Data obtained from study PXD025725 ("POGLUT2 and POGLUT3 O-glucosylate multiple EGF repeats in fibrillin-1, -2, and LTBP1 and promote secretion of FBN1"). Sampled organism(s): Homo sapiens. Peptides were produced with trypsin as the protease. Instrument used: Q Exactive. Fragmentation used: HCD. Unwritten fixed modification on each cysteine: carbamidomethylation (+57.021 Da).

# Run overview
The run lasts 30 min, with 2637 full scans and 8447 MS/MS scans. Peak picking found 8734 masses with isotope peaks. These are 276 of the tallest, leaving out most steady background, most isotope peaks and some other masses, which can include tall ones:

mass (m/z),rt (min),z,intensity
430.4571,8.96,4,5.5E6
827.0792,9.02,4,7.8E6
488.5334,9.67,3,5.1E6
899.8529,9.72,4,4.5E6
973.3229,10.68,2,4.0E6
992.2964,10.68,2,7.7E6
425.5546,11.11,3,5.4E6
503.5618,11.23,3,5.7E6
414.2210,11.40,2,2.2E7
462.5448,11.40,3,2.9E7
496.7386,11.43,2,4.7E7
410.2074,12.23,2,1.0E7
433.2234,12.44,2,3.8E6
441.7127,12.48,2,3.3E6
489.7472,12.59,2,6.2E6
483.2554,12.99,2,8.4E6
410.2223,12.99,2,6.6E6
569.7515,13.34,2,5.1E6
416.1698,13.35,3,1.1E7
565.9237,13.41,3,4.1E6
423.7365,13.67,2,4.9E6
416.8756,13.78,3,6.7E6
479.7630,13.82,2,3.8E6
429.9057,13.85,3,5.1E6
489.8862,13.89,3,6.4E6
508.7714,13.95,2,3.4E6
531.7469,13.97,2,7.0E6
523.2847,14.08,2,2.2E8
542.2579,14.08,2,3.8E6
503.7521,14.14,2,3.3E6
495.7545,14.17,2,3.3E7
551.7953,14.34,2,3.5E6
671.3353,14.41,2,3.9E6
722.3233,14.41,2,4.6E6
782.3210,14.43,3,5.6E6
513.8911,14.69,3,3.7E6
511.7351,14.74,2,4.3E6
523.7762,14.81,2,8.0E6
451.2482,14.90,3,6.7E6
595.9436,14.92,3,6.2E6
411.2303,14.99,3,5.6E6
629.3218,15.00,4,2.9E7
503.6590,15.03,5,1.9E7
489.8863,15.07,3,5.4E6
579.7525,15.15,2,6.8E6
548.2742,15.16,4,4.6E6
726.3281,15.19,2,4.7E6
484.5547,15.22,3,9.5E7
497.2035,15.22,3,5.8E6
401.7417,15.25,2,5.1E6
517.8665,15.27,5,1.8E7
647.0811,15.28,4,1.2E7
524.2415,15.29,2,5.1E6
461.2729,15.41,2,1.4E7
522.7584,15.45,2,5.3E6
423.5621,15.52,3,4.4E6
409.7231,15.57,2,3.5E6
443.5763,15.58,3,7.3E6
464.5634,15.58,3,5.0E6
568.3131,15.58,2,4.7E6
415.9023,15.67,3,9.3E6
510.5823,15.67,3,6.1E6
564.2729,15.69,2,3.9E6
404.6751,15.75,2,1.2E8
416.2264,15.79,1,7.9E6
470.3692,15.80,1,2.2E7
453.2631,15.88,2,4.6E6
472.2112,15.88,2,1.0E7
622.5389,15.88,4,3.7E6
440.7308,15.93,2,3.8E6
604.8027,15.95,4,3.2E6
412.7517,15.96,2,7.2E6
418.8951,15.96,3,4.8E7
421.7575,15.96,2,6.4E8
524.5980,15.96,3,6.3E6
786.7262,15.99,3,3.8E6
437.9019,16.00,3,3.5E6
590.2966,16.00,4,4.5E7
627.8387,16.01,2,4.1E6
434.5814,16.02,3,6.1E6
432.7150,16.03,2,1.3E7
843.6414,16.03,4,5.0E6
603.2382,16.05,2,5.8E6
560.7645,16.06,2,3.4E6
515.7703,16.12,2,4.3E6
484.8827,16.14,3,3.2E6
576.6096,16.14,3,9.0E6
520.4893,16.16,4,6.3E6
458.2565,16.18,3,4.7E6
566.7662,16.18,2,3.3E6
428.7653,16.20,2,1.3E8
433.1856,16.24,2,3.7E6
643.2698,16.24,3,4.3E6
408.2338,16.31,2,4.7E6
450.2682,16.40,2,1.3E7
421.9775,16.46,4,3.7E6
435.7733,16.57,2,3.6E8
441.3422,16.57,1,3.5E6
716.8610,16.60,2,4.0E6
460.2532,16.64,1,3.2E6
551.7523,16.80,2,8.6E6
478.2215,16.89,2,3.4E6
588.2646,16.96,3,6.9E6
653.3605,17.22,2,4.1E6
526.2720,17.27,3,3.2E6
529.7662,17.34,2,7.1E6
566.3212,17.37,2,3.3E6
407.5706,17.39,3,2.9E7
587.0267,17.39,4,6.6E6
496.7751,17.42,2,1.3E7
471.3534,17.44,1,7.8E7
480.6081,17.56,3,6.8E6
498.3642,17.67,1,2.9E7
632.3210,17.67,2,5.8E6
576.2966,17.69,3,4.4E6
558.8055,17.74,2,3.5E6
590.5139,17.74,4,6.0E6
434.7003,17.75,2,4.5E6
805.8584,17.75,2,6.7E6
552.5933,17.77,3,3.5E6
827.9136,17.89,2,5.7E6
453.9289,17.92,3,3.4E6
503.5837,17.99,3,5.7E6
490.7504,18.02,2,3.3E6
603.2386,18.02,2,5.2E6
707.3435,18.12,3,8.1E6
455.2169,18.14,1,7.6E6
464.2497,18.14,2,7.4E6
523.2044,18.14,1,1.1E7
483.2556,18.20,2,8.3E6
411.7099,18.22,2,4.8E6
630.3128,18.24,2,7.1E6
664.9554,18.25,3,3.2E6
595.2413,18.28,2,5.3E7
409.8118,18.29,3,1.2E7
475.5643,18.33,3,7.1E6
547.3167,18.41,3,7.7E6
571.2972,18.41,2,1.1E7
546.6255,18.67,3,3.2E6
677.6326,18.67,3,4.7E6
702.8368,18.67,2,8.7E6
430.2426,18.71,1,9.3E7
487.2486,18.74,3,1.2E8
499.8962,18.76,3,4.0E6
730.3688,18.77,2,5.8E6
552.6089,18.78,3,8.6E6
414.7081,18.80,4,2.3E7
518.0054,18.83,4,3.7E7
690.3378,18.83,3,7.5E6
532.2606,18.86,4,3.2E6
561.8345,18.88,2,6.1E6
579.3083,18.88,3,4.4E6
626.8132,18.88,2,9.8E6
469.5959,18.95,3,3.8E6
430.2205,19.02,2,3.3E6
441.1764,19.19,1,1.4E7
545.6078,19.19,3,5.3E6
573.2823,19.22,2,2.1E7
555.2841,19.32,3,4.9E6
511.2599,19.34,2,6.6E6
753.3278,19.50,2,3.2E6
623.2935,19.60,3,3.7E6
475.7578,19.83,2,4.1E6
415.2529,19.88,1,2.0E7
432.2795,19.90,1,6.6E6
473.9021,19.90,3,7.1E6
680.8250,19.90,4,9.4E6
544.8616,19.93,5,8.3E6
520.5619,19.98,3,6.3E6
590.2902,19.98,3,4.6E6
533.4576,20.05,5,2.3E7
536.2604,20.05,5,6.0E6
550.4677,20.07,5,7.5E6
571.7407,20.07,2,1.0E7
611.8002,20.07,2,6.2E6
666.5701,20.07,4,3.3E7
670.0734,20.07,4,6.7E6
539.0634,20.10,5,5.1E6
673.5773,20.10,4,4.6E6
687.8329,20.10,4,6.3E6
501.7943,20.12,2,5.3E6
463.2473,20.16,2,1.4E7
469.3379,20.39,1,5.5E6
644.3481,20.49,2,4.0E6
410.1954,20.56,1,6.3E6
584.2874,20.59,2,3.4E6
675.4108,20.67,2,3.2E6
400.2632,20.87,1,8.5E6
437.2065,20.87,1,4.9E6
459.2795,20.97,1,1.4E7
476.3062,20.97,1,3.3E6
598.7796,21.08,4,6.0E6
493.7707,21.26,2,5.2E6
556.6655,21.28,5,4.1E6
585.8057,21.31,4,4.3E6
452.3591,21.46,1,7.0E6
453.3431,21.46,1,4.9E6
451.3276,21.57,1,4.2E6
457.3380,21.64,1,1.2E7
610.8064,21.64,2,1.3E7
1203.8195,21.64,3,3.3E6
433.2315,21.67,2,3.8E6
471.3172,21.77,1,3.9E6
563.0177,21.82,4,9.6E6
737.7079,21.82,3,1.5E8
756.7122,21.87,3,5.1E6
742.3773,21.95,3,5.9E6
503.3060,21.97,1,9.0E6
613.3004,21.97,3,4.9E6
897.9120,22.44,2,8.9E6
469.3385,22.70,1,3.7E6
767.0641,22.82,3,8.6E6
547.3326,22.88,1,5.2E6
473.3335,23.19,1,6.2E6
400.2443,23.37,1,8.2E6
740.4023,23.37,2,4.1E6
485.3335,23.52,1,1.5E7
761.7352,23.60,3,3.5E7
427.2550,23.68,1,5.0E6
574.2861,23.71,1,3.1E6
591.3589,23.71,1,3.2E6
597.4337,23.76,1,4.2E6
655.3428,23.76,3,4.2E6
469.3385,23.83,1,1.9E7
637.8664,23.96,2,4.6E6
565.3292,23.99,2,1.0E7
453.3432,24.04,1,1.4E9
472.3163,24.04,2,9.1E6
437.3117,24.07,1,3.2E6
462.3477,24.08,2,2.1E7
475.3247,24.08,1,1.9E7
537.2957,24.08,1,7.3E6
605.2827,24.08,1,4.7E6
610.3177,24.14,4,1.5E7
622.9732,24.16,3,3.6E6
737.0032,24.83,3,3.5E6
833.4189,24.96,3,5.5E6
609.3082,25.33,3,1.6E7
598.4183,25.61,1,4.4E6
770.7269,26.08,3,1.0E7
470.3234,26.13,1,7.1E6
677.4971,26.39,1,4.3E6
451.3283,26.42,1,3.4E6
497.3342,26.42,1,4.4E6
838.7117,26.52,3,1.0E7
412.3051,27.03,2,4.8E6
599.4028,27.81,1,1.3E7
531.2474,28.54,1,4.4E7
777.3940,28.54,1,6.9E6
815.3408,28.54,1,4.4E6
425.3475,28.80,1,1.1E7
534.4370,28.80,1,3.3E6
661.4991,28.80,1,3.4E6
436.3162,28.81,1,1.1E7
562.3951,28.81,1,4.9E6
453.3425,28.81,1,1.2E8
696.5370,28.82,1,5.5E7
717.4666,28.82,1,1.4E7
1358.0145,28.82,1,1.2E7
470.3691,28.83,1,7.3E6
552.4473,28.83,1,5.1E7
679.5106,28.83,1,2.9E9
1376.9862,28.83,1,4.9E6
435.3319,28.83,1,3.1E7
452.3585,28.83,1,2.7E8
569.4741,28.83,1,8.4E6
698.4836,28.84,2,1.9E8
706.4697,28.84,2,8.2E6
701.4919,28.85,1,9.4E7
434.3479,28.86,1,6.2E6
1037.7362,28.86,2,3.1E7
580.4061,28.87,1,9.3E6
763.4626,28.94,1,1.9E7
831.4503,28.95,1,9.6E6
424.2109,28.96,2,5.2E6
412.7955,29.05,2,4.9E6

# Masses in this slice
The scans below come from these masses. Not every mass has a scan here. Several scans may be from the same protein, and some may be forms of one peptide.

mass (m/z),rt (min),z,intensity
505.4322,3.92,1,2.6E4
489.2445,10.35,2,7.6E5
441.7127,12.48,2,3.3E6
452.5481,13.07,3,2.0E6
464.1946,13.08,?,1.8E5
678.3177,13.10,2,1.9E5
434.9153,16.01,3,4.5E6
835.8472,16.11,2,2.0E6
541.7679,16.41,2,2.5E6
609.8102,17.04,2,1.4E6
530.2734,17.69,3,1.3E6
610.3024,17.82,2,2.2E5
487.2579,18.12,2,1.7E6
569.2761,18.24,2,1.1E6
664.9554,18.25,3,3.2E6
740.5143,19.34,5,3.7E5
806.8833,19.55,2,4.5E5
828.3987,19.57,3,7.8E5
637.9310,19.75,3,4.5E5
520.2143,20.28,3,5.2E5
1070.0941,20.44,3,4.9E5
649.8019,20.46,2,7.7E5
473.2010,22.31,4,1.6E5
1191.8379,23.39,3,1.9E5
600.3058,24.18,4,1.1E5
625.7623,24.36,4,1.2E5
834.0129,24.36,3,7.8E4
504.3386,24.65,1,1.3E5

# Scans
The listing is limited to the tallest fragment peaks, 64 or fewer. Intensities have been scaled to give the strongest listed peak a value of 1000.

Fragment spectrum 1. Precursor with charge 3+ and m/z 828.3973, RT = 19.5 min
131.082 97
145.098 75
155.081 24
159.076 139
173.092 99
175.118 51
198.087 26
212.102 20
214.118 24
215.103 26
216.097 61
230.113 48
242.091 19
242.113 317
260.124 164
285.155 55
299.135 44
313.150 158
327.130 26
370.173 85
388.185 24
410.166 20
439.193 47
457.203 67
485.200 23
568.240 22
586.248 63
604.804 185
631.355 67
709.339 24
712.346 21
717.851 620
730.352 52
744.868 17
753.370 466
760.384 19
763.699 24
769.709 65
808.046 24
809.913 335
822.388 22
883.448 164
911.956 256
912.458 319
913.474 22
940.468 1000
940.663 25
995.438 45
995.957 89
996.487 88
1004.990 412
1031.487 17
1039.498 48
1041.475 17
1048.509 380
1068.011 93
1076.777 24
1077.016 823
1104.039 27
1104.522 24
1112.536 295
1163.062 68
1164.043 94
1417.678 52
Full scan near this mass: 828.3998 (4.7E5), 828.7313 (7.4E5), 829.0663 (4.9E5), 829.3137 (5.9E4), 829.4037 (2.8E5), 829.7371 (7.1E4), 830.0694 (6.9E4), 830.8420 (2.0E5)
Leading candidate: SATAGSEGGFLAPEYREEGAAVASR
Assignment confidence: almost certain
Competing matches: none in contention
From: Fibrillin-2 (FBN2, P35556)
Labelled peaks: a(2) = 131.082, internal-AT-CO = 145.098, internal-AT-H2O = 155.081, b(2) = 159.076, internal-AT = 173.092, y(1) = 175.118, internal-AGS-H2O = 198.087, internal-TAG-H2O = 212.102, internal-AGS = 216.097, internal-TAG = 230.113, b(3)-H2O = 242.113, b(3) = 260.124, b(4)-H2O = 313.150, b(5)-H2O = 370.173, b(5) = 388.185, b(6)-H2O = 457.203, b(7)-H2O = 586.248, y(11)++ = 604.804, y(7) = 631.355, y(13)-NH3++ = 709.339, y(13)++ = 717.851, y(14)++ = 753.370, y(15)++ = 809.913, prec-H2O+++ = 822.388, y(16)++ = 883.448, y(17)++ = 911.956, y(17)++ M+1 = 912.458, y(18)++ = 940.468, y(19)++ = 1004.990, b(12)-H2O = 1031.487, y(20)-H2O++ = 1039.498, y(20)++ = 1048.509, y(21)-H2O++ = 1068.011, y(21)++ = 1077.016, y(22)++ = 1112.536, y(23)++ = 1163.062, y(13)-NH3 = 1417.678

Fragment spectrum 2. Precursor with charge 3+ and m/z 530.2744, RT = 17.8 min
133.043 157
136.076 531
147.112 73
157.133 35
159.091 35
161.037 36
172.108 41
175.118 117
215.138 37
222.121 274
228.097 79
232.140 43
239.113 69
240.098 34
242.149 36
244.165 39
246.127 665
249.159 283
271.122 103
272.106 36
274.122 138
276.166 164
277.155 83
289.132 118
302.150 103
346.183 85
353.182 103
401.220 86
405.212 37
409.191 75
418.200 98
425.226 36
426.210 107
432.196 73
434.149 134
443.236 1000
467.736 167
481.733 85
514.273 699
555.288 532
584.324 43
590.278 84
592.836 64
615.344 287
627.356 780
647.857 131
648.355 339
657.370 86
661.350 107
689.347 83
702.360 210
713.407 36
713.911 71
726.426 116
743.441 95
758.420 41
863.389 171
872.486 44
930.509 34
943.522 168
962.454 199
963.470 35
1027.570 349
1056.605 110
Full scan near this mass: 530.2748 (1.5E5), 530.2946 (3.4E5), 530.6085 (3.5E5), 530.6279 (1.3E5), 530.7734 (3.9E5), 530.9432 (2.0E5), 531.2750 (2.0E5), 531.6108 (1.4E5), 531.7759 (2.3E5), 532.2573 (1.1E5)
Leading candidate: CICKPGFVLAPNGR
Assignment confidence: almost certain
Competing matches: none in contention
From: Fibrillin-2 (FBN2, P35556)
Labelled peaks: a(1) = 133.043, y(1) = 175.118, y(4)++ = 222.121, y(2) = 232.140, a(2) = 246.127, b(2) = 274.122, internal-CK = 289.132, internal-PGF = 302.150, y(3) = 346.183, internal-PGFV = 401.220, y(4)-H2O = 425.226, y(4)-NH3 = 426.210, b(7)++ = 432.196, b(3) = 434.149, y(4) = 443.236, b(8)++ = 481.733, y(5) = 514.273, y(6) = 627.356, y(7) = 726.426, b(7) = 863.389, y(9) = 930.509, b(8) = 962.454, y(10) = 1027.570

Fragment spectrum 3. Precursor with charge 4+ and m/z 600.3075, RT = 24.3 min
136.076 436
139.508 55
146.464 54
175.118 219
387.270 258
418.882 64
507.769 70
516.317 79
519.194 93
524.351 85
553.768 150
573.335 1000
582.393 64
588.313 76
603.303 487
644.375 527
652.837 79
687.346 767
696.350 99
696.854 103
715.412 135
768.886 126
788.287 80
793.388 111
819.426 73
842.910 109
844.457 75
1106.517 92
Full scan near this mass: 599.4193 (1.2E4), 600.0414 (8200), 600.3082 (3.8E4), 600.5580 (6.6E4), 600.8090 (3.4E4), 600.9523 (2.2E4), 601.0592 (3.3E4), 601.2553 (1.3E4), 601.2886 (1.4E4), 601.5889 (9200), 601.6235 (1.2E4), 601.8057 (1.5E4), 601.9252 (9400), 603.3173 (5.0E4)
Leading candidate: DTPLEHHLYVVSYEAAGEIVR
Assignment confidence: almost certain
Competing matches: none in contention
From: Dipeptidyl peptidase 9 (DPP9, Q86TI2)
Labelled peaks: imm. Y = 136.076, y(1) = 175.118, y(3) = 387.270, y(4) = 516.317, b(9)++ = 553.768, y(5) = 573.335, y(11)-H2O++ = 588.313, b(10)++ = 603.303, y(6) = 644.375, b(11)++ = 652.837, b(12)-H2O++ = 687.346, b(12)++ = 696.350, b(12)++ M+1 = 696.854, y(7) = 715.412, b(13)-H2O++ = 768.886, y(8) = 844.457, b(9) = 1106.517

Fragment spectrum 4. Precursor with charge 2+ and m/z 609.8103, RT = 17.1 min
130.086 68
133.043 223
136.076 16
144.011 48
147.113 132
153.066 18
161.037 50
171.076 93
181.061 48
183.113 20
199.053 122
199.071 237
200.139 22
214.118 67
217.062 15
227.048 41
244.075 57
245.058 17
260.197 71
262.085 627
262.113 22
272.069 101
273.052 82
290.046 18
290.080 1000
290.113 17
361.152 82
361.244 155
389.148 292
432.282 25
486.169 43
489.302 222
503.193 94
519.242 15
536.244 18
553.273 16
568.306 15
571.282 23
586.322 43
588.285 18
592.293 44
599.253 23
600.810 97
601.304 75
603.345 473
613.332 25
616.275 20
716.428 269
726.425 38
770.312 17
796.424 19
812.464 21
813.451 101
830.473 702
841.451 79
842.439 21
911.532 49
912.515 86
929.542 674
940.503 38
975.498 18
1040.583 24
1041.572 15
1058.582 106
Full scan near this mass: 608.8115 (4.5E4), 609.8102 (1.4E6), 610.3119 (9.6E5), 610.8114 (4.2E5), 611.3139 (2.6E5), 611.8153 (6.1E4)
Leading candidate: CEVNINGATLK
Assignment confidence: almost certain
Competing matches: none in contention
From: Fibrillin-2 (FBN2, P35556)
Labelled peaks: y(1)-NH3 = 130.086, a(1) = 133.043, y(1) = 147.113, internal-VN = 214.118, y(2) = 260.197, a(2) = 262.085, b(2)-H2O = 272.069, b(2) = 290.080, a(3) = 361.152, y(3) = 361.244, b(3) = 389.148, y(4) = 432.282, b(4)-NH3 = 486.169, y(5) = 489.302, b(4) = 503.193, y(6)-NH3 = 586.322, b(5)-NH3 = 599.253, prec-H2O++ = 600.810, y(6) = 603.345, b(5) = 616.275, y(7) = 716.428, b(7)-NH3 = 770.312, y(8)-H2O = 812.464, y(8)-NH3 = 813.451, y(8) = 830.473, y(9)-H2O = 911.532, y(9)-NH3 = 912.515, y(9) = 929.542, y(10) = 1058.582

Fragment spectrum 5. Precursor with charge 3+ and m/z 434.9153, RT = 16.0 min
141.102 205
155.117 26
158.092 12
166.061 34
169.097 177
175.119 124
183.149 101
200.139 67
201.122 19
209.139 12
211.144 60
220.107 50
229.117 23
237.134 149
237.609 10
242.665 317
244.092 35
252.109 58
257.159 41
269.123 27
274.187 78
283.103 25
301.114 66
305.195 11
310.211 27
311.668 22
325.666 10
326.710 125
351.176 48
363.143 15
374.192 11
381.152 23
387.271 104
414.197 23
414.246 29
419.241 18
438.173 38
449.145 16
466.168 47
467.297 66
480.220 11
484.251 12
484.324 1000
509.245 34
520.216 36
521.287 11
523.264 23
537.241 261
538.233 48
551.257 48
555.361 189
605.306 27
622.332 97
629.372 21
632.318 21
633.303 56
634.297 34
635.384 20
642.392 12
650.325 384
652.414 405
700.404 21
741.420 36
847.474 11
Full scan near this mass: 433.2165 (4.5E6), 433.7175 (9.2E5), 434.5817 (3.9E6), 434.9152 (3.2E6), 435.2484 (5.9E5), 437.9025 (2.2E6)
Leading candidate: no reliable match

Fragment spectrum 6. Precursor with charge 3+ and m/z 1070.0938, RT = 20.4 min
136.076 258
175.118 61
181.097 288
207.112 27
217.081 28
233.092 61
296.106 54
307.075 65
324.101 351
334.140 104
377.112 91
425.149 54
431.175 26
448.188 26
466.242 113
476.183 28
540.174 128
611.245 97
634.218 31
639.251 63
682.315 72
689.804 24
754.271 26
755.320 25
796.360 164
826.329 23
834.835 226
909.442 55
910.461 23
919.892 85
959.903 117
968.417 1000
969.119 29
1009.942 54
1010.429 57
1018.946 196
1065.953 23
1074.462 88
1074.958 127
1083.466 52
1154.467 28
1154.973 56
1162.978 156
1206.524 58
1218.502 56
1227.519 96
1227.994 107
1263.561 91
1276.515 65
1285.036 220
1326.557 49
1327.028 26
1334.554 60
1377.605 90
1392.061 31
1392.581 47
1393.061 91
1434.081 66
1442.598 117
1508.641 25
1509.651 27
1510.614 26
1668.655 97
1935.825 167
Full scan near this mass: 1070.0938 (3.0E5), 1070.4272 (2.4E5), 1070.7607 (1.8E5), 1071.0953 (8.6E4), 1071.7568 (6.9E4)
Leading candidate: YCTDVDECQTPGICMNGHCINSEGSFR picked at isotope +1
Assignment confidence: almost certain
Competing matches: none in contention
From: Fibrillin-2 (FBN2, P35556)
Labelled peaks: imm. Y = 136.076, y(1) = 175.118, internal-TD = 217.081, a(2) = 296.106, b(2) = 324.101, internal-CTD = 377.112, b(3) = 425.149, internal-TDVD = 431.175, y(4) = 466.242, internal-CTDV = 476.183, b(4) = 540.174, a(5) = 611.245, b(5) = 639.251, y(6) = 682.315, b(6) = 754.271, y(7) = 796.360, y(14)-NH3++ = 826.329, y(14)++ = 834.835, y(8) = 909.442, y(16)++ = 919.892, y(17)-NH3++ = 959.903, y(17)++ = 968.417, y(18)-H2O++ = 1009.942, y(18)-NH3++ = 1010.429, y(18)++ = 1018.946, y(19)-NH3++ = 1074.462, y(19)-NH3++ M+1 = 1074.958, y(20)-NH3++ = 1154.467, y(20)-NH3++ M+1 = 1154.973, y(20)++ = 1162.978, y(10) = 1206.524, y(21)-H2O++ = 1218.502, y(21)++ = 1227.519, y(11) = 1263.561, y(22)-NH3++ = 1276.515, y(22)++ = 1285.036, y(23)++ = 1334.554, y(12) = 1377.605, y(24)++ = 1392.061, y(25)-NH3++ = 1434.081, y(25)++ = 1442.598, y(13) = 1508.641, y(13) M+1 = 1509.651, y(14) = 1668.655, y(17) = 1935.825

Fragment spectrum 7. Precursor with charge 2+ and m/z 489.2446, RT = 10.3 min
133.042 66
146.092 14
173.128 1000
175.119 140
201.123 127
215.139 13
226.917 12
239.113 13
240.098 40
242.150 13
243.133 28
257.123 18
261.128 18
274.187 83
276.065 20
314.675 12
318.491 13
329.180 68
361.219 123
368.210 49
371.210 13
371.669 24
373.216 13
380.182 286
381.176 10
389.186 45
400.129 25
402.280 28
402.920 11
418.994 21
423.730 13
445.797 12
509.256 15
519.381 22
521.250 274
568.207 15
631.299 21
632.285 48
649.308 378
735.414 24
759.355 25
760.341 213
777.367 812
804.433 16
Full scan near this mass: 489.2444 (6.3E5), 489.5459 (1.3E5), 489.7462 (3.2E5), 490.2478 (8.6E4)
Leading candidate: SIQQCSVR
Assignment confidence: almost certain
Competing matches: none in contention
From: Fibrillin-2 (FBN2, P35556)
Labelled peaks: imm. C(cam) = 133.042, a(2) = 173.128, y(1) = 175.119, b(2) = 201.123, internal-IQ = 242.150, internal-QQ = 257.123, y(4)++ = 261.128, y(2) = 274.187, b(3) = 329.180, y(3) = 361.219, y(6)-H2O++ = 380.182, y(6)++ = 389.186, y(4) = 521.250, y(5)-H2O = 631.299, y(5)-NH3 = 632.285, y(5) = 649.308, y(6)-H2O = 759.355, y(6)-NH3 = 760.341, y(6) = 777.367

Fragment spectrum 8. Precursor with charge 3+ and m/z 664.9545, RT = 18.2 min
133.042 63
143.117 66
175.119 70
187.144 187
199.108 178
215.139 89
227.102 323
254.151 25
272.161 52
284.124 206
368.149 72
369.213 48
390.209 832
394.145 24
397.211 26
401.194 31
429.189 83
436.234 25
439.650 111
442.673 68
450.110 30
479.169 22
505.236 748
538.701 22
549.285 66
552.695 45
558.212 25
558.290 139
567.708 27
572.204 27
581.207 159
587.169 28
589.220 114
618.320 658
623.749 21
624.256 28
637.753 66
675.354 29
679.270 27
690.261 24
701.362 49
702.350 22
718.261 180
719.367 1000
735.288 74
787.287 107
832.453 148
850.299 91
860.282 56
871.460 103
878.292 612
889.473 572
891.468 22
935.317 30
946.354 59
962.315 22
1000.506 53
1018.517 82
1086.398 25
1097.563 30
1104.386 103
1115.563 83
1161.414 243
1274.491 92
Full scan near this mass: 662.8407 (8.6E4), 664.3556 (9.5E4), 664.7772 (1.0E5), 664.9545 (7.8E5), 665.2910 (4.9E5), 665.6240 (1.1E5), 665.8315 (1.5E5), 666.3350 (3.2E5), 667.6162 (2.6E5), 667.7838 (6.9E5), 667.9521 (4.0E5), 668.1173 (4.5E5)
Leading candidate: GSFHCECPEGLTLDGTGR
Assignment confidence: almost certain
Competing matches: none in contention
From: Fibrillin-2 (FBN2, P35556)
Labelled peaks: imm. C(cam) = 133.042, y(1) = 175.119, internal-LT-CO = 187.144, internal-PE-CO = 199.108, internal-LT = 215.139, internal-PE = 227.102, internal-GLT-H2O = 254.151, internal-GLT = 272.161, internal-PEG = 284.124, y(4) = 390.209, internal-PEGL = 397.211, a(4) = 401.194, b(4) = 429.189, y(9)-H2O++ = 436.234, b(7)++ = 439.650, internal-CEC = 450.110, b(8)-H2O++ = 479.169, y(5) = 505.236, y(11)-H2O++ = 549.285, b(9)++ = 552.695, y(11)++ = 558.290, b(10)-H2O++ = 572.204, b(10)++ = 581.207, internal-HCEC = 587.169, b(5) = 589.220, y(6) = 618.320, b(11)++ = 637.753, b(12)-H2O++ = 679.270, a(6) = 690.261, y(7)-H2O = 701.362, b(6) = 718.261, y(7) = 719.367, y(8) = 832.453, a(7) = 850.299, b(7)-H2O = 860.282, y(9)-H2O = 871.460, b(7) = 878.292, y(9) = 889.473, y(10)-H2O = 1000.506, y(10) = 1018.517, y(11)-H2O = 1097.563, b(9) = 1104.386, y(11) = 1115.563, b(10) = 1161.414, b(11) = 1274.491

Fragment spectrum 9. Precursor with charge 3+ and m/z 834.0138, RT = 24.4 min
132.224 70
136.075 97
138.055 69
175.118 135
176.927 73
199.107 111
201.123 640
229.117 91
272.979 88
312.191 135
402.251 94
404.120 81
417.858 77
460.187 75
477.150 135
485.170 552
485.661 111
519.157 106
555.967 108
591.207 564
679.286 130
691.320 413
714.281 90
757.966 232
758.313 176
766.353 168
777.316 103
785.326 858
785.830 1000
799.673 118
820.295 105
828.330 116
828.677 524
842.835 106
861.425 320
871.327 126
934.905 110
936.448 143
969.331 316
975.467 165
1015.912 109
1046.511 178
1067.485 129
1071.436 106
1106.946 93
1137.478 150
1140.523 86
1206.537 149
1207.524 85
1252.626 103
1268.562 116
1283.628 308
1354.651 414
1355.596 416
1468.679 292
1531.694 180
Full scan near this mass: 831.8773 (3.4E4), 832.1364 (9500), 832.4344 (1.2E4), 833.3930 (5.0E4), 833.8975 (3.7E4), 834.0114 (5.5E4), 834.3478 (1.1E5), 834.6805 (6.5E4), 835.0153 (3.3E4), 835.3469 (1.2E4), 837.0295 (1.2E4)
Leading candidate: DINECALDPDICANGICENLR with a potassium ion in place of a proton (+37.956 Da); the site is not settled
Assignment confidence: highly likely
Competing matches: none in contention
From: Fibrillin-2 (FBN2, P35556)
Labelled peaks: y(1) = 175.118, a(2) = 201.123, b(2) = 229.117, y(3) = 402.251, internal-NEC = 404.120, internal-DICA = 460.187, y(5) = 691.320, y(13)++ = 766.353, prec-NH3+++ = 828.330, y(14)++ = 842.835, y(7) = 861.425, y(16)++ = 934.905, b(8) = 969.331, y(8) = 975.467, y(9) = 1046.511, y(10) = 1206.537, y(13) = 1531.694

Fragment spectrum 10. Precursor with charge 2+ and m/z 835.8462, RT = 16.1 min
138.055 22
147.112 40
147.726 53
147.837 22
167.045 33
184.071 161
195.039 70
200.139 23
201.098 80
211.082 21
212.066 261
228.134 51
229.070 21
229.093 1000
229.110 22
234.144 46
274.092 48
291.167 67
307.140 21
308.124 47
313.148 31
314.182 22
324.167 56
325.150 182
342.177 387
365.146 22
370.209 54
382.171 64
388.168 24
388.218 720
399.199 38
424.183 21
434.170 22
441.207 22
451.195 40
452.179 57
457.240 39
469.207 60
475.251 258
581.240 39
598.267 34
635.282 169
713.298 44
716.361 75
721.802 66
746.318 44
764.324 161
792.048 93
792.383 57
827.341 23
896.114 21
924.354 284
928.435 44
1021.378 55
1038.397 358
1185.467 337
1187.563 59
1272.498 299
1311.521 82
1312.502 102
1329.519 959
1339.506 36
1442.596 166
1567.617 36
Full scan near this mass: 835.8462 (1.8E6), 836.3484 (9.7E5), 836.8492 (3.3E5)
Leading candidate: NNLGSFNCECSPGSK
Assignment confidence: almost certain
Competing matches: none in contention
From: Fibrillin-2 (FBN2, P35556)
Labelled peaks: y(1) = 147.112, internal-NL-CO = 200.139, a(2) = 201.098, b(2)-H2O = 211.082, b(2)-NH3 = 212.066, internal-NL = 228.134, b(2) = 229.093, y(2) = 234.144, y(3) = 291.167, a(3) = 314.182, b(3)-H2O = 324.167, b(3)-NH3 = 325.150, b(3) = 342.177, y(4)-H2O = 370.209, b(4)-NH3 = 382.171, y(4) = 388.218, b(4) = 399.199, y(5)-H2O = 457.240, b(5)-NH3 = 469.207, y(5) = 475.251, y(6) = 635.282, y(13)-NH3++ = 713.298, y(13)++ = 721.802, y(7)-H2O = 746.318, y(7) = 764.324, prec-NH3++ = 827.341, y(8) = 924.354, y(9)-NH3 = 1021.378, y(9) = 1038.397, y(10) = 1185.467, y(11) = 1272.498, y(12)-NH3 = 1312.502, y(12) = 1329.519, y(13) = 1442.596

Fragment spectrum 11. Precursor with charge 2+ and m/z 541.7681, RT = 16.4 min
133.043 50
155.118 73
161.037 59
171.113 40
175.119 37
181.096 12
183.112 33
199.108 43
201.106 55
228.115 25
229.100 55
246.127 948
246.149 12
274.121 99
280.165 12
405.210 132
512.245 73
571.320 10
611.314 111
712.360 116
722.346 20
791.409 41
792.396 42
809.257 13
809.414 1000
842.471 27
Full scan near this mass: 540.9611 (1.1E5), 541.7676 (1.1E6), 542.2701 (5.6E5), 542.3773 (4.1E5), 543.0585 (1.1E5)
Leading candidate: CIPTVSSYR
Assignment confidence: almost certain
Competing matches: none in contention
From: Fibrillin-2 (FBN2, P35556)
Labelled peaks: a(1) = 133.043, internal-PT-CO = 171.113, y(1) = 175.119, internal-PT-H2O = 181.096, internal-PT = 199.108, a(2) = 246.127, b(2) = 274.121, y(7)++ = 405.210, y(4) = 512.245, y(5) = 611.314, y(6) = 712.360, y(7)-H2O = 791.409, y(7) = 809.414

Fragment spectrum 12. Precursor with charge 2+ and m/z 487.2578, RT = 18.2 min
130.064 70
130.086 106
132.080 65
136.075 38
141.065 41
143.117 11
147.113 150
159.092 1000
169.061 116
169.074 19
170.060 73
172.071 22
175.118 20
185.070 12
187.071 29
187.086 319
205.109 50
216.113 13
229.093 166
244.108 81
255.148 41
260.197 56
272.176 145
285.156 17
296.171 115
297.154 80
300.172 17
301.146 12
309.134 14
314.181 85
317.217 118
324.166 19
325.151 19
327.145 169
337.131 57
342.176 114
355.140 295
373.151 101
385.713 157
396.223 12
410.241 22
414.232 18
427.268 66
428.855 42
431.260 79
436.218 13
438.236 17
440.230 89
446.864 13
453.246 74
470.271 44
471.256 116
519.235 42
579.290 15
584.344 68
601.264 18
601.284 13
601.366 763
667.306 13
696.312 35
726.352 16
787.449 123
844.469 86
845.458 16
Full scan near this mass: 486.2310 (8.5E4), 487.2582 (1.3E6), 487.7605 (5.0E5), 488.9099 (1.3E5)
Leading candidate: EGWIGNGIK
Assignment confidence: almost certain
Competing matches: none in contention
From: Fibrillin-2 (FBN2, P35556)
Labelled peaks: y(1)-NH3 = 130.086, y(1) = 147.113, imm. W = 159.092, b(2)-H2O = 169.061, internal-GN = 172.071, b(2) = 187.071, internal-GW-CO = 216.113, internal-GNG = 229.093, internal-GW = 244.108, y(2) = 260.197, internal-WI-CO = 272.176, internal-IGN = 285.156, internal-WI = 300.172, y(3) = 317.217, internal-IGNG = 342.176, b(3)-H2O = 355.140, b(3) = 373.151, y(7)-NH3++ = 385.713, y(4)-NH3 = 414.232, y(4) = 431.260, y(5)-NH3 = 471.256, y(6)-NH3 = 584.344, y(6) = 601.366, b(7)-H2O = 696.312, y(7) = 787.449, y(8) = 844.469

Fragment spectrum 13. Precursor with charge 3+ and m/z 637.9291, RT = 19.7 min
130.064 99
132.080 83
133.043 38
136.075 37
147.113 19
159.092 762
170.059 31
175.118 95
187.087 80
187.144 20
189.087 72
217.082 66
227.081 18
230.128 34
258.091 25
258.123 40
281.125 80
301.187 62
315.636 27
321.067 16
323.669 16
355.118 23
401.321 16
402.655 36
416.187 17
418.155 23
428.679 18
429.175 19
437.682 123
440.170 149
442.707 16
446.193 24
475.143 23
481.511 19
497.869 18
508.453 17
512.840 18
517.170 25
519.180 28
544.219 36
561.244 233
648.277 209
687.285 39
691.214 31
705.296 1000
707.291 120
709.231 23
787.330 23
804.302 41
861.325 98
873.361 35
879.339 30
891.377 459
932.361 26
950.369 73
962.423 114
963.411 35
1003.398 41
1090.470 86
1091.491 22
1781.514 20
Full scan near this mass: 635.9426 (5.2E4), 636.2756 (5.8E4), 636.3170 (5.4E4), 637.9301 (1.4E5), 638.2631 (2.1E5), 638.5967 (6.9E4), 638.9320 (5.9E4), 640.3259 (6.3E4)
Leading candidate: SECCATLGAAWGSPCER
Assignment confidence: almost certain
Competing matches: none in contention
From: Fibrillin-2 (FBN2, P35556) (or a close relative)
Labelled peaks: imm. C(cam) = 133.043, imm. W = 159.092, y(1) = 175.118, a(2) = 189.087, b(2) = 217.082, internal-AW-CO = 230.128, internal-PC = 258.091, internal-AW = 258.123, y(4)++ = 281.125, y(5)-H2O++ = 315.636, internal-CC = 321.067, y(7)-NH3++ = 437.682, y(7)++ = 446.193, y(4)-NH3 = 544.219, y(4) = 561.244, y(5) = 648.277, y(6)-H2O = 687.285, b(6)-H2O = 691.214, y(6) = 705.296, b(6) = 709.231, b(7)-H2O = 804.302, b(8)-H2O = 861.325, y(7)-H2O = 873.361, b(8) = 879.339, y(7) = 891.377, b(9)-H2O = 932.361, b(9) = 950.369, y(8) = 962.423, b(10)-H2O = 1003.398, y(10) = 1090.470

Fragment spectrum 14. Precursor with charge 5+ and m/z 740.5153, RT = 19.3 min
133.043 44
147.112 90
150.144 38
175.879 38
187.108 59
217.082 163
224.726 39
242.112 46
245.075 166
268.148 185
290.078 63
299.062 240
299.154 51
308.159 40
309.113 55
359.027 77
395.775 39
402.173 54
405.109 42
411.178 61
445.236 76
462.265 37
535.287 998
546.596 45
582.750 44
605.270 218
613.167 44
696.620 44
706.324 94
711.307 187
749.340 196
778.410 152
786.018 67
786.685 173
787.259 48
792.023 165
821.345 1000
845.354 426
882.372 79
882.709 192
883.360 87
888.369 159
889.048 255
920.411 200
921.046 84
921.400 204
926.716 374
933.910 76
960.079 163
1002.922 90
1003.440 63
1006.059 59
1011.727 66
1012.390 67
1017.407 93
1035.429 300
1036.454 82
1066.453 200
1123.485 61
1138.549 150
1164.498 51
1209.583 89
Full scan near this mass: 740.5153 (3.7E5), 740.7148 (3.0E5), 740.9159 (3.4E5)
Leading candidate: KGTTGCTDVDECEIGAHNCDMHASCLNIP[Oxidation]GSFK picked at isotope +1
Assignment confidence: more likely than not
Competing matches: KGTTGCTDVDECEIGAHNCDM[Oxidation]HASCLNIPGSFK picked at isotope +1 (less likely)
From: Fibrillin-2 (FBN2, P35556)
Labelled peaks under the best match: imm. C(cam) = 133.043, y(1) = 147.112, internal-TD = 217.082, internal-DE = 245.075, internal-EC = 290.078, b(8)-H2O++ = 402.173, internal-DEC = 405.109, b(8)++ = 411.178, b(5) = 445.236, b(11)++ = 582.750, b(6) = 605.270, b(7) = 706.324, y(19)+++ = 711.307, y(7) = 778.410, y(21)+++ = 792.023, b(8) = 821.345, y(22)+++ = 845.354, y(23)+++ = 888.369, b(9) = 920.411, y(24)+++ = 926.716, y(16)++ = 933.910, b(10) = 1035.429, y(19)++ = 1066.453, y(10) = 1138.549, b(11) = 1164.498, y(11) = 1209.583

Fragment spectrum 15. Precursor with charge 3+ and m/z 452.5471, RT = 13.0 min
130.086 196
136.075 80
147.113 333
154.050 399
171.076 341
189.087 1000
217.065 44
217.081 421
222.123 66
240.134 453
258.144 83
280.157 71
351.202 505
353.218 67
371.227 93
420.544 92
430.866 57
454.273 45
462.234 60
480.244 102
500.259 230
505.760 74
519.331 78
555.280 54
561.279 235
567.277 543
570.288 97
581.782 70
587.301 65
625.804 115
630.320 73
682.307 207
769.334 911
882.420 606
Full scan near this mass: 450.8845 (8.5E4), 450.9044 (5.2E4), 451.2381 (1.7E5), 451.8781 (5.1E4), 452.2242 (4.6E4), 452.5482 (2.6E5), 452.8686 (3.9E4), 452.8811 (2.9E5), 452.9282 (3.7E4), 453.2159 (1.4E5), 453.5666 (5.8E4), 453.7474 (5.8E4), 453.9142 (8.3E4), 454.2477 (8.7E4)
Leading candidate: SEEKISDSEGFK
Assignment confidence: almost certain
Competing matches: none in contention
From: Splicing factor, proline- and glutamine-rich (SFPQ, P23246)
Labelled peaks: y(1)-NH3 = 130.086, y(1) = 147.113, a(2) = 189.087, b(2) = 217.081, internal-EK-H2O = 240.134, internal-EK = 258.144, y(3) = 351.202, internal-EKI-H2O = 353.218, internal-EKI = 371.227, y(4)-H2O = 462.234, y(4) = 480.244, y(9)++ = 505.760, y(10)-H2O++ = 561.279, y(5) = 567.277, y(10)++ = 570.288, b(5) = 587.301, y(11)-H2O++ = 625.804, y(6) = 682.307, y(7) = 769.334, y(8) = 882.420

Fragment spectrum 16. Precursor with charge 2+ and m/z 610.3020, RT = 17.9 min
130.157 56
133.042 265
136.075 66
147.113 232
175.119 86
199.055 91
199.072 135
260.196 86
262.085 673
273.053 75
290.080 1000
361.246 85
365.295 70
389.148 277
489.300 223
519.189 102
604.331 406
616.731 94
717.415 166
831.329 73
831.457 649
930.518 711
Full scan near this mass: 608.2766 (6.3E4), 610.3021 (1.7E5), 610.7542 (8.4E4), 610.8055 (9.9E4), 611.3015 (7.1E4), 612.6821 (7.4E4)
Compared with scan 4, this peptide measures about 0.98 Da heavier. The peaks in common include scan 4's b(2), b(3), y(1), y(2), y(3) and y(5). Shifted by that mass: that scan's y(6) to 604.331, y(7) to 717.415, y(8) to 831.457, y(9) to 930.518.
Leading candidate: CEVNIN[Deamidated]GATLK
Assignment confidence: almost certain
Competing matches: none in contention
From: Fibrillin-2 (FBN2, P35556)
Labelled peaks: a(1) = 133.042, y(1) = 147.113, y(2) = 260.196, a(2) = 262.085, b(2) = 290.080, y(3) = 361.246, b(3) = 389.148, y(5) = 489.300, y(6) = 604.331, y(7) = 717.415, y(8) = 831.457, y(9) = 930.518

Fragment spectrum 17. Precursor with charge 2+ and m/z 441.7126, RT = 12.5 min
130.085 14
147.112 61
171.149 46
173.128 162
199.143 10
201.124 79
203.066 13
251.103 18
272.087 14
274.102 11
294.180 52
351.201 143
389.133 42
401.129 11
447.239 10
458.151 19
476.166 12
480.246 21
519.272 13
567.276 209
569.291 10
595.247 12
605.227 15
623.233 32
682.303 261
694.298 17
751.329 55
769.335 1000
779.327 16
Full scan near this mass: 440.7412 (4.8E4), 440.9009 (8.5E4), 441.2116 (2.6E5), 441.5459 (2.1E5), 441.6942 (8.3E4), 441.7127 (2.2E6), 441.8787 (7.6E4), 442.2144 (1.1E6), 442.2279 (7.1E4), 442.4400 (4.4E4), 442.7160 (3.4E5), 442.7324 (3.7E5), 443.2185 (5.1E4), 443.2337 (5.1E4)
Against scan 15, the neutral mass is about 473.21 Da lighter. The peaks in common include scan 15's y(1), y(3), y(4), y(5), y(6) and y(7).
Leading candidate: ISDSEGFK
Assignment confidence: almost certain
Competing matches: none in contention
From: Splicing factor, proline- and glutamine-rich (SFPQ, P23246)
Labelled peaks: y(1)-NH3 = 130.085, y(1) = 147.112, a(2) = 173.128, b(2) = 201.124, internal-SD = 203.066, internal-SEG = 274.102, y(2) = 294.180, y(3) = 351.201, y(4) = 480.246, y(5) = 567.276, y(6) = 682.303, y(7)-H2O = 751.329, y(7) = 769.335

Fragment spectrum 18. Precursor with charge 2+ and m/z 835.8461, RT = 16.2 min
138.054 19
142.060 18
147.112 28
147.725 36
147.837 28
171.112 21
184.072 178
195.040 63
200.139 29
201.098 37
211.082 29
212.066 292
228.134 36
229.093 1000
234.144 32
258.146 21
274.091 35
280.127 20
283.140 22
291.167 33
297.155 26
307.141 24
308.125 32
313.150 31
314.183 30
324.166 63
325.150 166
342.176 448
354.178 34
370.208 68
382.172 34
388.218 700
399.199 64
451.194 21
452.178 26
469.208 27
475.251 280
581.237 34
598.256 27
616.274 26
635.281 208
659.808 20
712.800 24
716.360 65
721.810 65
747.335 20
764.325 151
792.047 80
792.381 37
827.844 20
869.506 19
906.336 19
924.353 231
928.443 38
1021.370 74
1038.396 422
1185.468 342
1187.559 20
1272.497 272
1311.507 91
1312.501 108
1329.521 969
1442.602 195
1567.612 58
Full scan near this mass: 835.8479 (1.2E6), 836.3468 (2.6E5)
The same precursor as scan 10 and at about the same time. Shared peaks include scan 10's y(7), y(8), y(9), y(10), y(11), y(12), y(13) and y(13)++.
Leading candidate: NNLGSFNCECSPGSK
Assignment confidence: almost certain
Competing matches: none in contention
From: Fibrillin-2 (FBN2, P35556)
Labelled peaks: y(1) = 147.112, internal-LG = 171.112, internal-NL-CO = 200.139, a(2) = 201.098, b(2)-H2O = 211.082, b(2)-NH3 = 212.066, internal-NL = 228.134, b(2) = 229.093, y(2) = 234.144, internal-LGS = 258.146, y(3) = 291.167, a(3) = 314.183, b(3)-H2O = 324.166, b(3)-NH3 = 325.150, b(3) = 342.176, y(4)-H2O = 370.208, b(4)-NH3 = 382.172, y(4) = 388.218, b(4) = 399.199, b(5)-NH3 = 469.208, y(5) = 475.251, b(6)-NH3 = 616.274, y(6) = 635.281, y(13)-H2O++ = 712.800, y(13)++ = 721.810, b(7) = 747.335, y(7) = 764.325, y(8)-H2O = 906.336, y(8) = 924.353, y(9)-NH3 = 1021.370, y(9) = 1038.396, y(10) = 1185.468, y(11) = 1272.497, y(12)-H2O = 1311.507, y(12)-NH3 = 1312.501, y(12) = 1329.521, y(13) = 1442.602

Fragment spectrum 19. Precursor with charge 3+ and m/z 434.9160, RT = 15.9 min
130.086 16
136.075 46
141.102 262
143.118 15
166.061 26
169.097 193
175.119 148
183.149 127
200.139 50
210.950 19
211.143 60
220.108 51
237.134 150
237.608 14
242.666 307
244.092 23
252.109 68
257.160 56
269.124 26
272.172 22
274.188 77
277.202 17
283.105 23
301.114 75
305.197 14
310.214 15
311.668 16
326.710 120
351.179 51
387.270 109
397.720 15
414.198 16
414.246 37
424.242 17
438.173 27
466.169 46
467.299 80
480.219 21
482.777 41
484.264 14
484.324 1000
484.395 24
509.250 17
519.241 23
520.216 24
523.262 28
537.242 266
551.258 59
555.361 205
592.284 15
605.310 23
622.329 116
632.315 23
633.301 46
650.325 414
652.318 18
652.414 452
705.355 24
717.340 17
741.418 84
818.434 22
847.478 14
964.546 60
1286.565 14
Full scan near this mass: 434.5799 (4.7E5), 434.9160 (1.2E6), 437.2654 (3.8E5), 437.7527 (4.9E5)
Leading candidate: no reliable match

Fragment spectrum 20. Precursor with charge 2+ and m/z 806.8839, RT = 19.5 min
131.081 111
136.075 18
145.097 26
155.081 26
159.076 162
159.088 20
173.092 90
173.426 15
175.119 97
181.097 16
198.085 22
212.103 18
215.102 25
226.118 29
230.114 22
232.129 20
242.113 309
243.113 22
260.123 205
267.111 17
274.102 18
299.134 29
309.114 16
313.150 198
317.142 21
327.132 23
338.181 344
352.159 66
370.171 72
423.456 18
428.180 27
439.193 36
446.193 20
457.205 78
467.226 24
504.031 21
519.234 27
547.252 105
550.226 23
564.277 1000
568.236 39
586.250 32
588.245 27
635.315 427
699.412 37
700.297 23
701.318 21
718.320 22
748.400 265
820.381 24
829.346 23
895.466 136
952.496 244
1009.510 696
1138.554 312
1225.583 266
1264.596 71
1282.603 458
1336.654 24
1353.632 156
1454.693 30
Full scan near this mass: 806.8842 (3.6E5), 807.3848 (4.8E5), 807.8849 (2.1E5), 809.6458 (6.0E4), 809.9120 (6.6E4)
Against scan 1, the neutral mass is about 870.42 Da lighter. The peaks in common include scan 1's b(2), b(3) and y(1).
Leading candidate: SATAGSEGGFLAPEYR
Assignment confidence: almost certain
Competing matches: none in contention
From: Fibrillin-2 (FBN2, P35556)
Labelled peaks: a(2) = 131.081, imm. Y = 136.075, internal-AT-CO = 145.097, internal-AT-H2O = 155.081, b(2) = 159.076, internal-AT = 173.092, y(1) = 175.119, internal-TAG-H2O = 212.103, internal-TAG = 230.114, a(3) = 232.129, b(3)-H2O = 242.113, b(3) = 260.123, internal-GSE = 274.102, b(4)-H2O = 313.150, y(2) = 338.181, b(5)-H2O = 370.171, b(6)-H2O = 457.205, y(3) = 467.226, y(4)-NH3 = 547.252, y(4) = 564.277, b(7)-H2O = 586.250, y(5) = 635.315, b(9)-H2O = 700.297, y(6) = 748.400, y(7) = 895.466, y(8) = 952.496, y(9) = 1009.510, y(10) = 1138.554, y(11) = 1225.583, y(12)-H2O = 1264.596, y(12) = 1282.603, y(13) = 1353.632, y(14) = 1454.693

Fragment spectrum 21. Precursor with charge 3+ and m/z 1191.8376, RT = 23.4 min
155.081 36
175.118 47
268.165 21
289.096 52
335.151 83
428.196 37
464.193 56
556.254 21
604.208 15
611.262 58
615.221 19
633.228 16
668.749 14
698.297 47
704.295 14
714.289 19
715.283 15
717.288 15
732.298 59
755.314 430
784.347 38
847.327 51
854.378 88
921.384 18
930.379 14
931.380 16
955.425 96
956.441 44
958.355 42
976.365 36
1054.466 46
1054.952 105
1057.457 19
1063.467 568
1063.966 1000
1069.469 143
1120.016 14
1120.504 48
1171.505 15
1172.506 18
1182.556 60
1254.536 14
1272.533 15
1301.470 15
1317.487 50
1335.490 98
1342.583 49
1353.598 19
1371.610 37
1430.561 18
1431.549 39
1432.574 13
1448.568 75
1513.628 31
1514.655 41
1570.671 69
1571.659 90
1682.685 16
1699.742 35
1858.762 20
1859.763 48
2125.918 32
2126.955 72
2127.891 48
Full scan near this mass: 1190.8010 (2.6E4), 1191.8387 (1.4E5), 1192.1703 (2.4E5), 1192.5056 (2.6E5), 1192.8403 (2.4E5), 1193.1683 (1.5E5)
Leading candidate: TGACQDVDECQAIPGICQGGNCINTVGSFECR
Assignment confidence: almost certain
Competing matches: none in contention
From: Fibrillin-2 (FBN2, P35556)
Labelled peaks: internal-PG = 155.081, y(1) = 175.118, internal-IPG = 268.165, internal-CQ = 289.096, y(2) = 335.151, internal-PGIC = 428.196, y(3) = 464.193, internal-PGICQ = 556.254, y(4) = 611.262, b(6)-H2O = 615.221, b(6) = 633.228, y(5) = 698.297, b(7)-H2O = 714.289, b(7)-NH3 = 715.283, b(7) = 732.298, y(6) = 755.314, b(8) = 847.327, y(7) = 854.378, y(16)-NH3++ = 921.384, y(8) = 955.425, b(9)-H2O = 958.355, b(9) = 976.365, y(19)-H2O++ = 1054.466, y(19)-NH3++ = 1054.952, y(19)++ = 1063.467, y(19)++ M+1 = 1063.966, y(9) = 1069.469, y(20)++ = 1120.016, y(10) = 1182.556, b(12)-H2O = 1317.487, b(12) = 1335.490, y(11) = 1342.583, b(13)-H2O = 1430.561, b(13)-NH3 = 1431.549, b(13) = 1448.568, y(13) = 1513.628, y(14) = 1570.671, y(16) = 1858.762, y(19) = 2125.918

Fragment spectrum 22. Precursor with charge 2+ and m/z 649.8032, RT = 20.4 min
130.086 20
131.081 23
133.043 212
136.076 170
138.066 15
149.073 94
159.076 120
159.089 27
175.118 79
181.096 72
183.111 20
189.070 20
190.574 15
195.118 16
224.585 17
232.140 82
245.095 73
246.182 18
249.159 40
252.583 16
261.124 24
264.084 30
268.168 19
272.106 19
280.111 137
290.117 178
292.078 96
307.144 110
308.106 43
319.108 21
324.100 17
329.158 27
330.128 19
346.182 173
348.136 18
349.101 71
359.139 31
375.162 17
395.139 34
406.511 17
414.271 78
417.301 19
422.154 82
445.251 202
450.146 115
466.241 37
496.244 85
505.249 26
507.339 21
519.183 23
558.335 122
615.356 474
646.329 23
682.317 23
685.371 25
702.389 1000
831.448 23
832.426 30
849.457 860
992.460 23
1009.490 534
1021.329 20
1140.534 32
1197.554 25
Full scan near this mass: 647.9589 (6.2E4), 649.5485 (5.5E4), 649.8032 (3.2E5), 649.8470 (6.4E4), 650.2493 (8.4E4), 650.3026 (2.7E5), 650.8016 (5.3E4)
Leading candidate: TGMCFSGLVNGR
Assignment confidence: almost certain
Competing matches: none in contention
From: Fibrillin-2 (FBN2, P35556)
Labelled peaks: a(2) = 131.081, imm. C(cam) = 133.043, b(2) = 159.076, y(1) = 175.118, internal-GM = 189.070, y(2) = 232.140, internal-MC-CO = 264.084, b(3)-H2O = 272.106, internal-CF-CO = 280.111, b(3) = 290.117, internal-MC = 292.078, internal-CF = 308.106, y(3)-NH3 = 329.158, y(3) = 346.182, internal-GMC = 349.101, internal-CFS = 395.139, a(4) = 422.154, y(4) = 445.251, b(4) = 450.146, y(9)-H2O++ = 496.244, y(9)++ = 505.249, y(5) = 558.335, y(6) = 615.356, y(7)-NH3 = 685.371, y(7) = 702.389, y(8)-H2O = 831.448, y(8)-NH3 = 832.426, y(8) = 849.457, y(9)-NH3 = 992.460, y(9) = 1009.490, y(10) = 1140.534, y(11) = 1197.554

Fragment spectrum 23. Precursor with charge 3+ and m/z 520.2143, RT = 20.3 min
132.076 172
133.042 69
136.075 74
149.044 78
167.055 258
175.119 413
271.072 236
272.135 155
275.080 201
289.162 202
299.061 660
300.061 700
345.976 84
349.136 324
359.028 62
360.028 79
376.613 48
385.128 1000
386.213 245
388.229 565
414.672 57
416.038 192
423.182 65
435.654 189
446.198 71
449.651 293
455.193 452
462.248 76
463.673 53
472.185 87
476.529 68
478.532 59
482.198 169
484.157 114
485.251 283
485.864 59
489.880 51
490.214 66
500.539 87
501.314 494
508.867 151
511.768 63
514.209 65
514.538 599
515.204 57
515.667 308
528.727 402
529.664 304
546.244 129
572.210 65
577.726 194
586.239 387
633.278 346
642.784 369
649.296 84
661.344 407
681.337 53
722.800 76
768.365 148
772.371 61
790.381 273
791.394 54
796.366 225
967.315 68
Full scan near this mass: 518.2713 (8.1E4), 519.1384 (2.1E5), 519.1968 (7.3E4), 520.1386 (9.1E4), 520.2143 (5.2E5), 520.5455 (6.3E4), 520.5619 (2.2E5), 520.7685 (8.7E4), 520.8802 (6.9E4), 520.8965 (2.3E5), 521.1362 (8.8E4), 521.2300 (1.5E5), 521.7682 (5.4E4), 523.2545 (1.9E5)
Leading candidate: no reliable match

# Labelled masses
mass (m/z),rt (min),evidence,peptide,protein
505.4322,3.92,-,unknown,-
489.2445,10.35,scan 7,SIQQCSVR,FBN2
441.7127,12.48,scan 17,ISDSEGFK,SFPQ
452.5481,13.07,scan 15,SEEKISDSEGFK,SFPQ
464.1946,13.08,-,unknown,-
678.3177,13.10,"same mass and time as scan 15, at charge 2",SEEKISDSEGFK,SFPQ
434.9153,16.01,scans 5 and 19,unknown,-
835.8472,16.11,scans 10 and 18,NNLGSFNCECSPGSK,FBN2
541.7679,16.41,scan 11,CIPTVSSYR,FBN2
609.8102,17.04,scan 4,CEVNINGATLK,FBN2
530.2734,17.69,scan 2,CICKPGFVLAPNGR,FBN2
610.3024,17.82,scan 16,CEVNIN[Deamidated]GATLK,FBN2
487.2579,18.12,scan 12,EGWIGNGIK,FBN2
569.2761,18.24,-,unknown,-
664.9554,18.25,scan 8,GSFHCECPEGLTLDGTGR,FBN2
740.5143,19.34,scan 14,KGTTGCTDVDECEIGAHNCDMHASCLNIP[Oxidation]GSFK picked at isotope +1 (site uncertain),FBN2
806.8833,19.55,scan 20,SATAGSEGGFLAPEYR,FBN2
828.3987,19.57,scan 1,SATAGSEGGFLAPEYREEGAAVASR,FBN2
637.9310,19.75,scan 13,SECCATLGAAWGSPCER,FBN2 (or a close relative)
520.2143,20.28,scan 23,unknown,-
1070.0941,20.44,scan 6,YCTDVDECQTPGICMNGHCINSEGSFR picked at isotope +1,FBN2
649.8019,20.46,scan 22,TGMCFSGLVNGR,FBN2
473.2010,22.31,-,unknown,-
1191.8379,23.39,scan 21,TGACQDVDECQAIPGICQGGNCINTVGSFECR,FBN2
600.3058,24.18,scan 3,DTPLEHHLYVVSYEAAGEIVR,DPP9
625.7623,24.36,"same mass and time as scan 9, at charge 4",DINECALDPDICANGICENLR + a potassium ion in place of a proton (+37.956 Da) (site open),FBN2
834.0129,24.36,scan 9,DINECALDPDICANGICENLR + a potassium ion in place of a proton (+37.956 Da) (site open),FBN2
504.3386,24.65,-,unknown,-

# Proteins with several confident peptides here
- Scans 1, 2, 4, 6, 7, 8, 9, 10, 11, 12, 13, 14, 16, 18, 20, 21 and 22: 15 peptides of Fibrillin-2 (FBN2, P35556). These scans cover residues 49-73, 145-152, 271-302, 363-374, 510-518, 641-681, 768-788, 868-882, 907-934, 976-993, 1360-1392 and 1397-1405 of its 2912 residues. 1 of the peptides could also come from a close relative.
- Scans 15 and 17: 2 peptides of Splicing factor, proline- and glutamine-rich (SFPQ, P23246). These scans cover residues 268-279 of its 707 residues.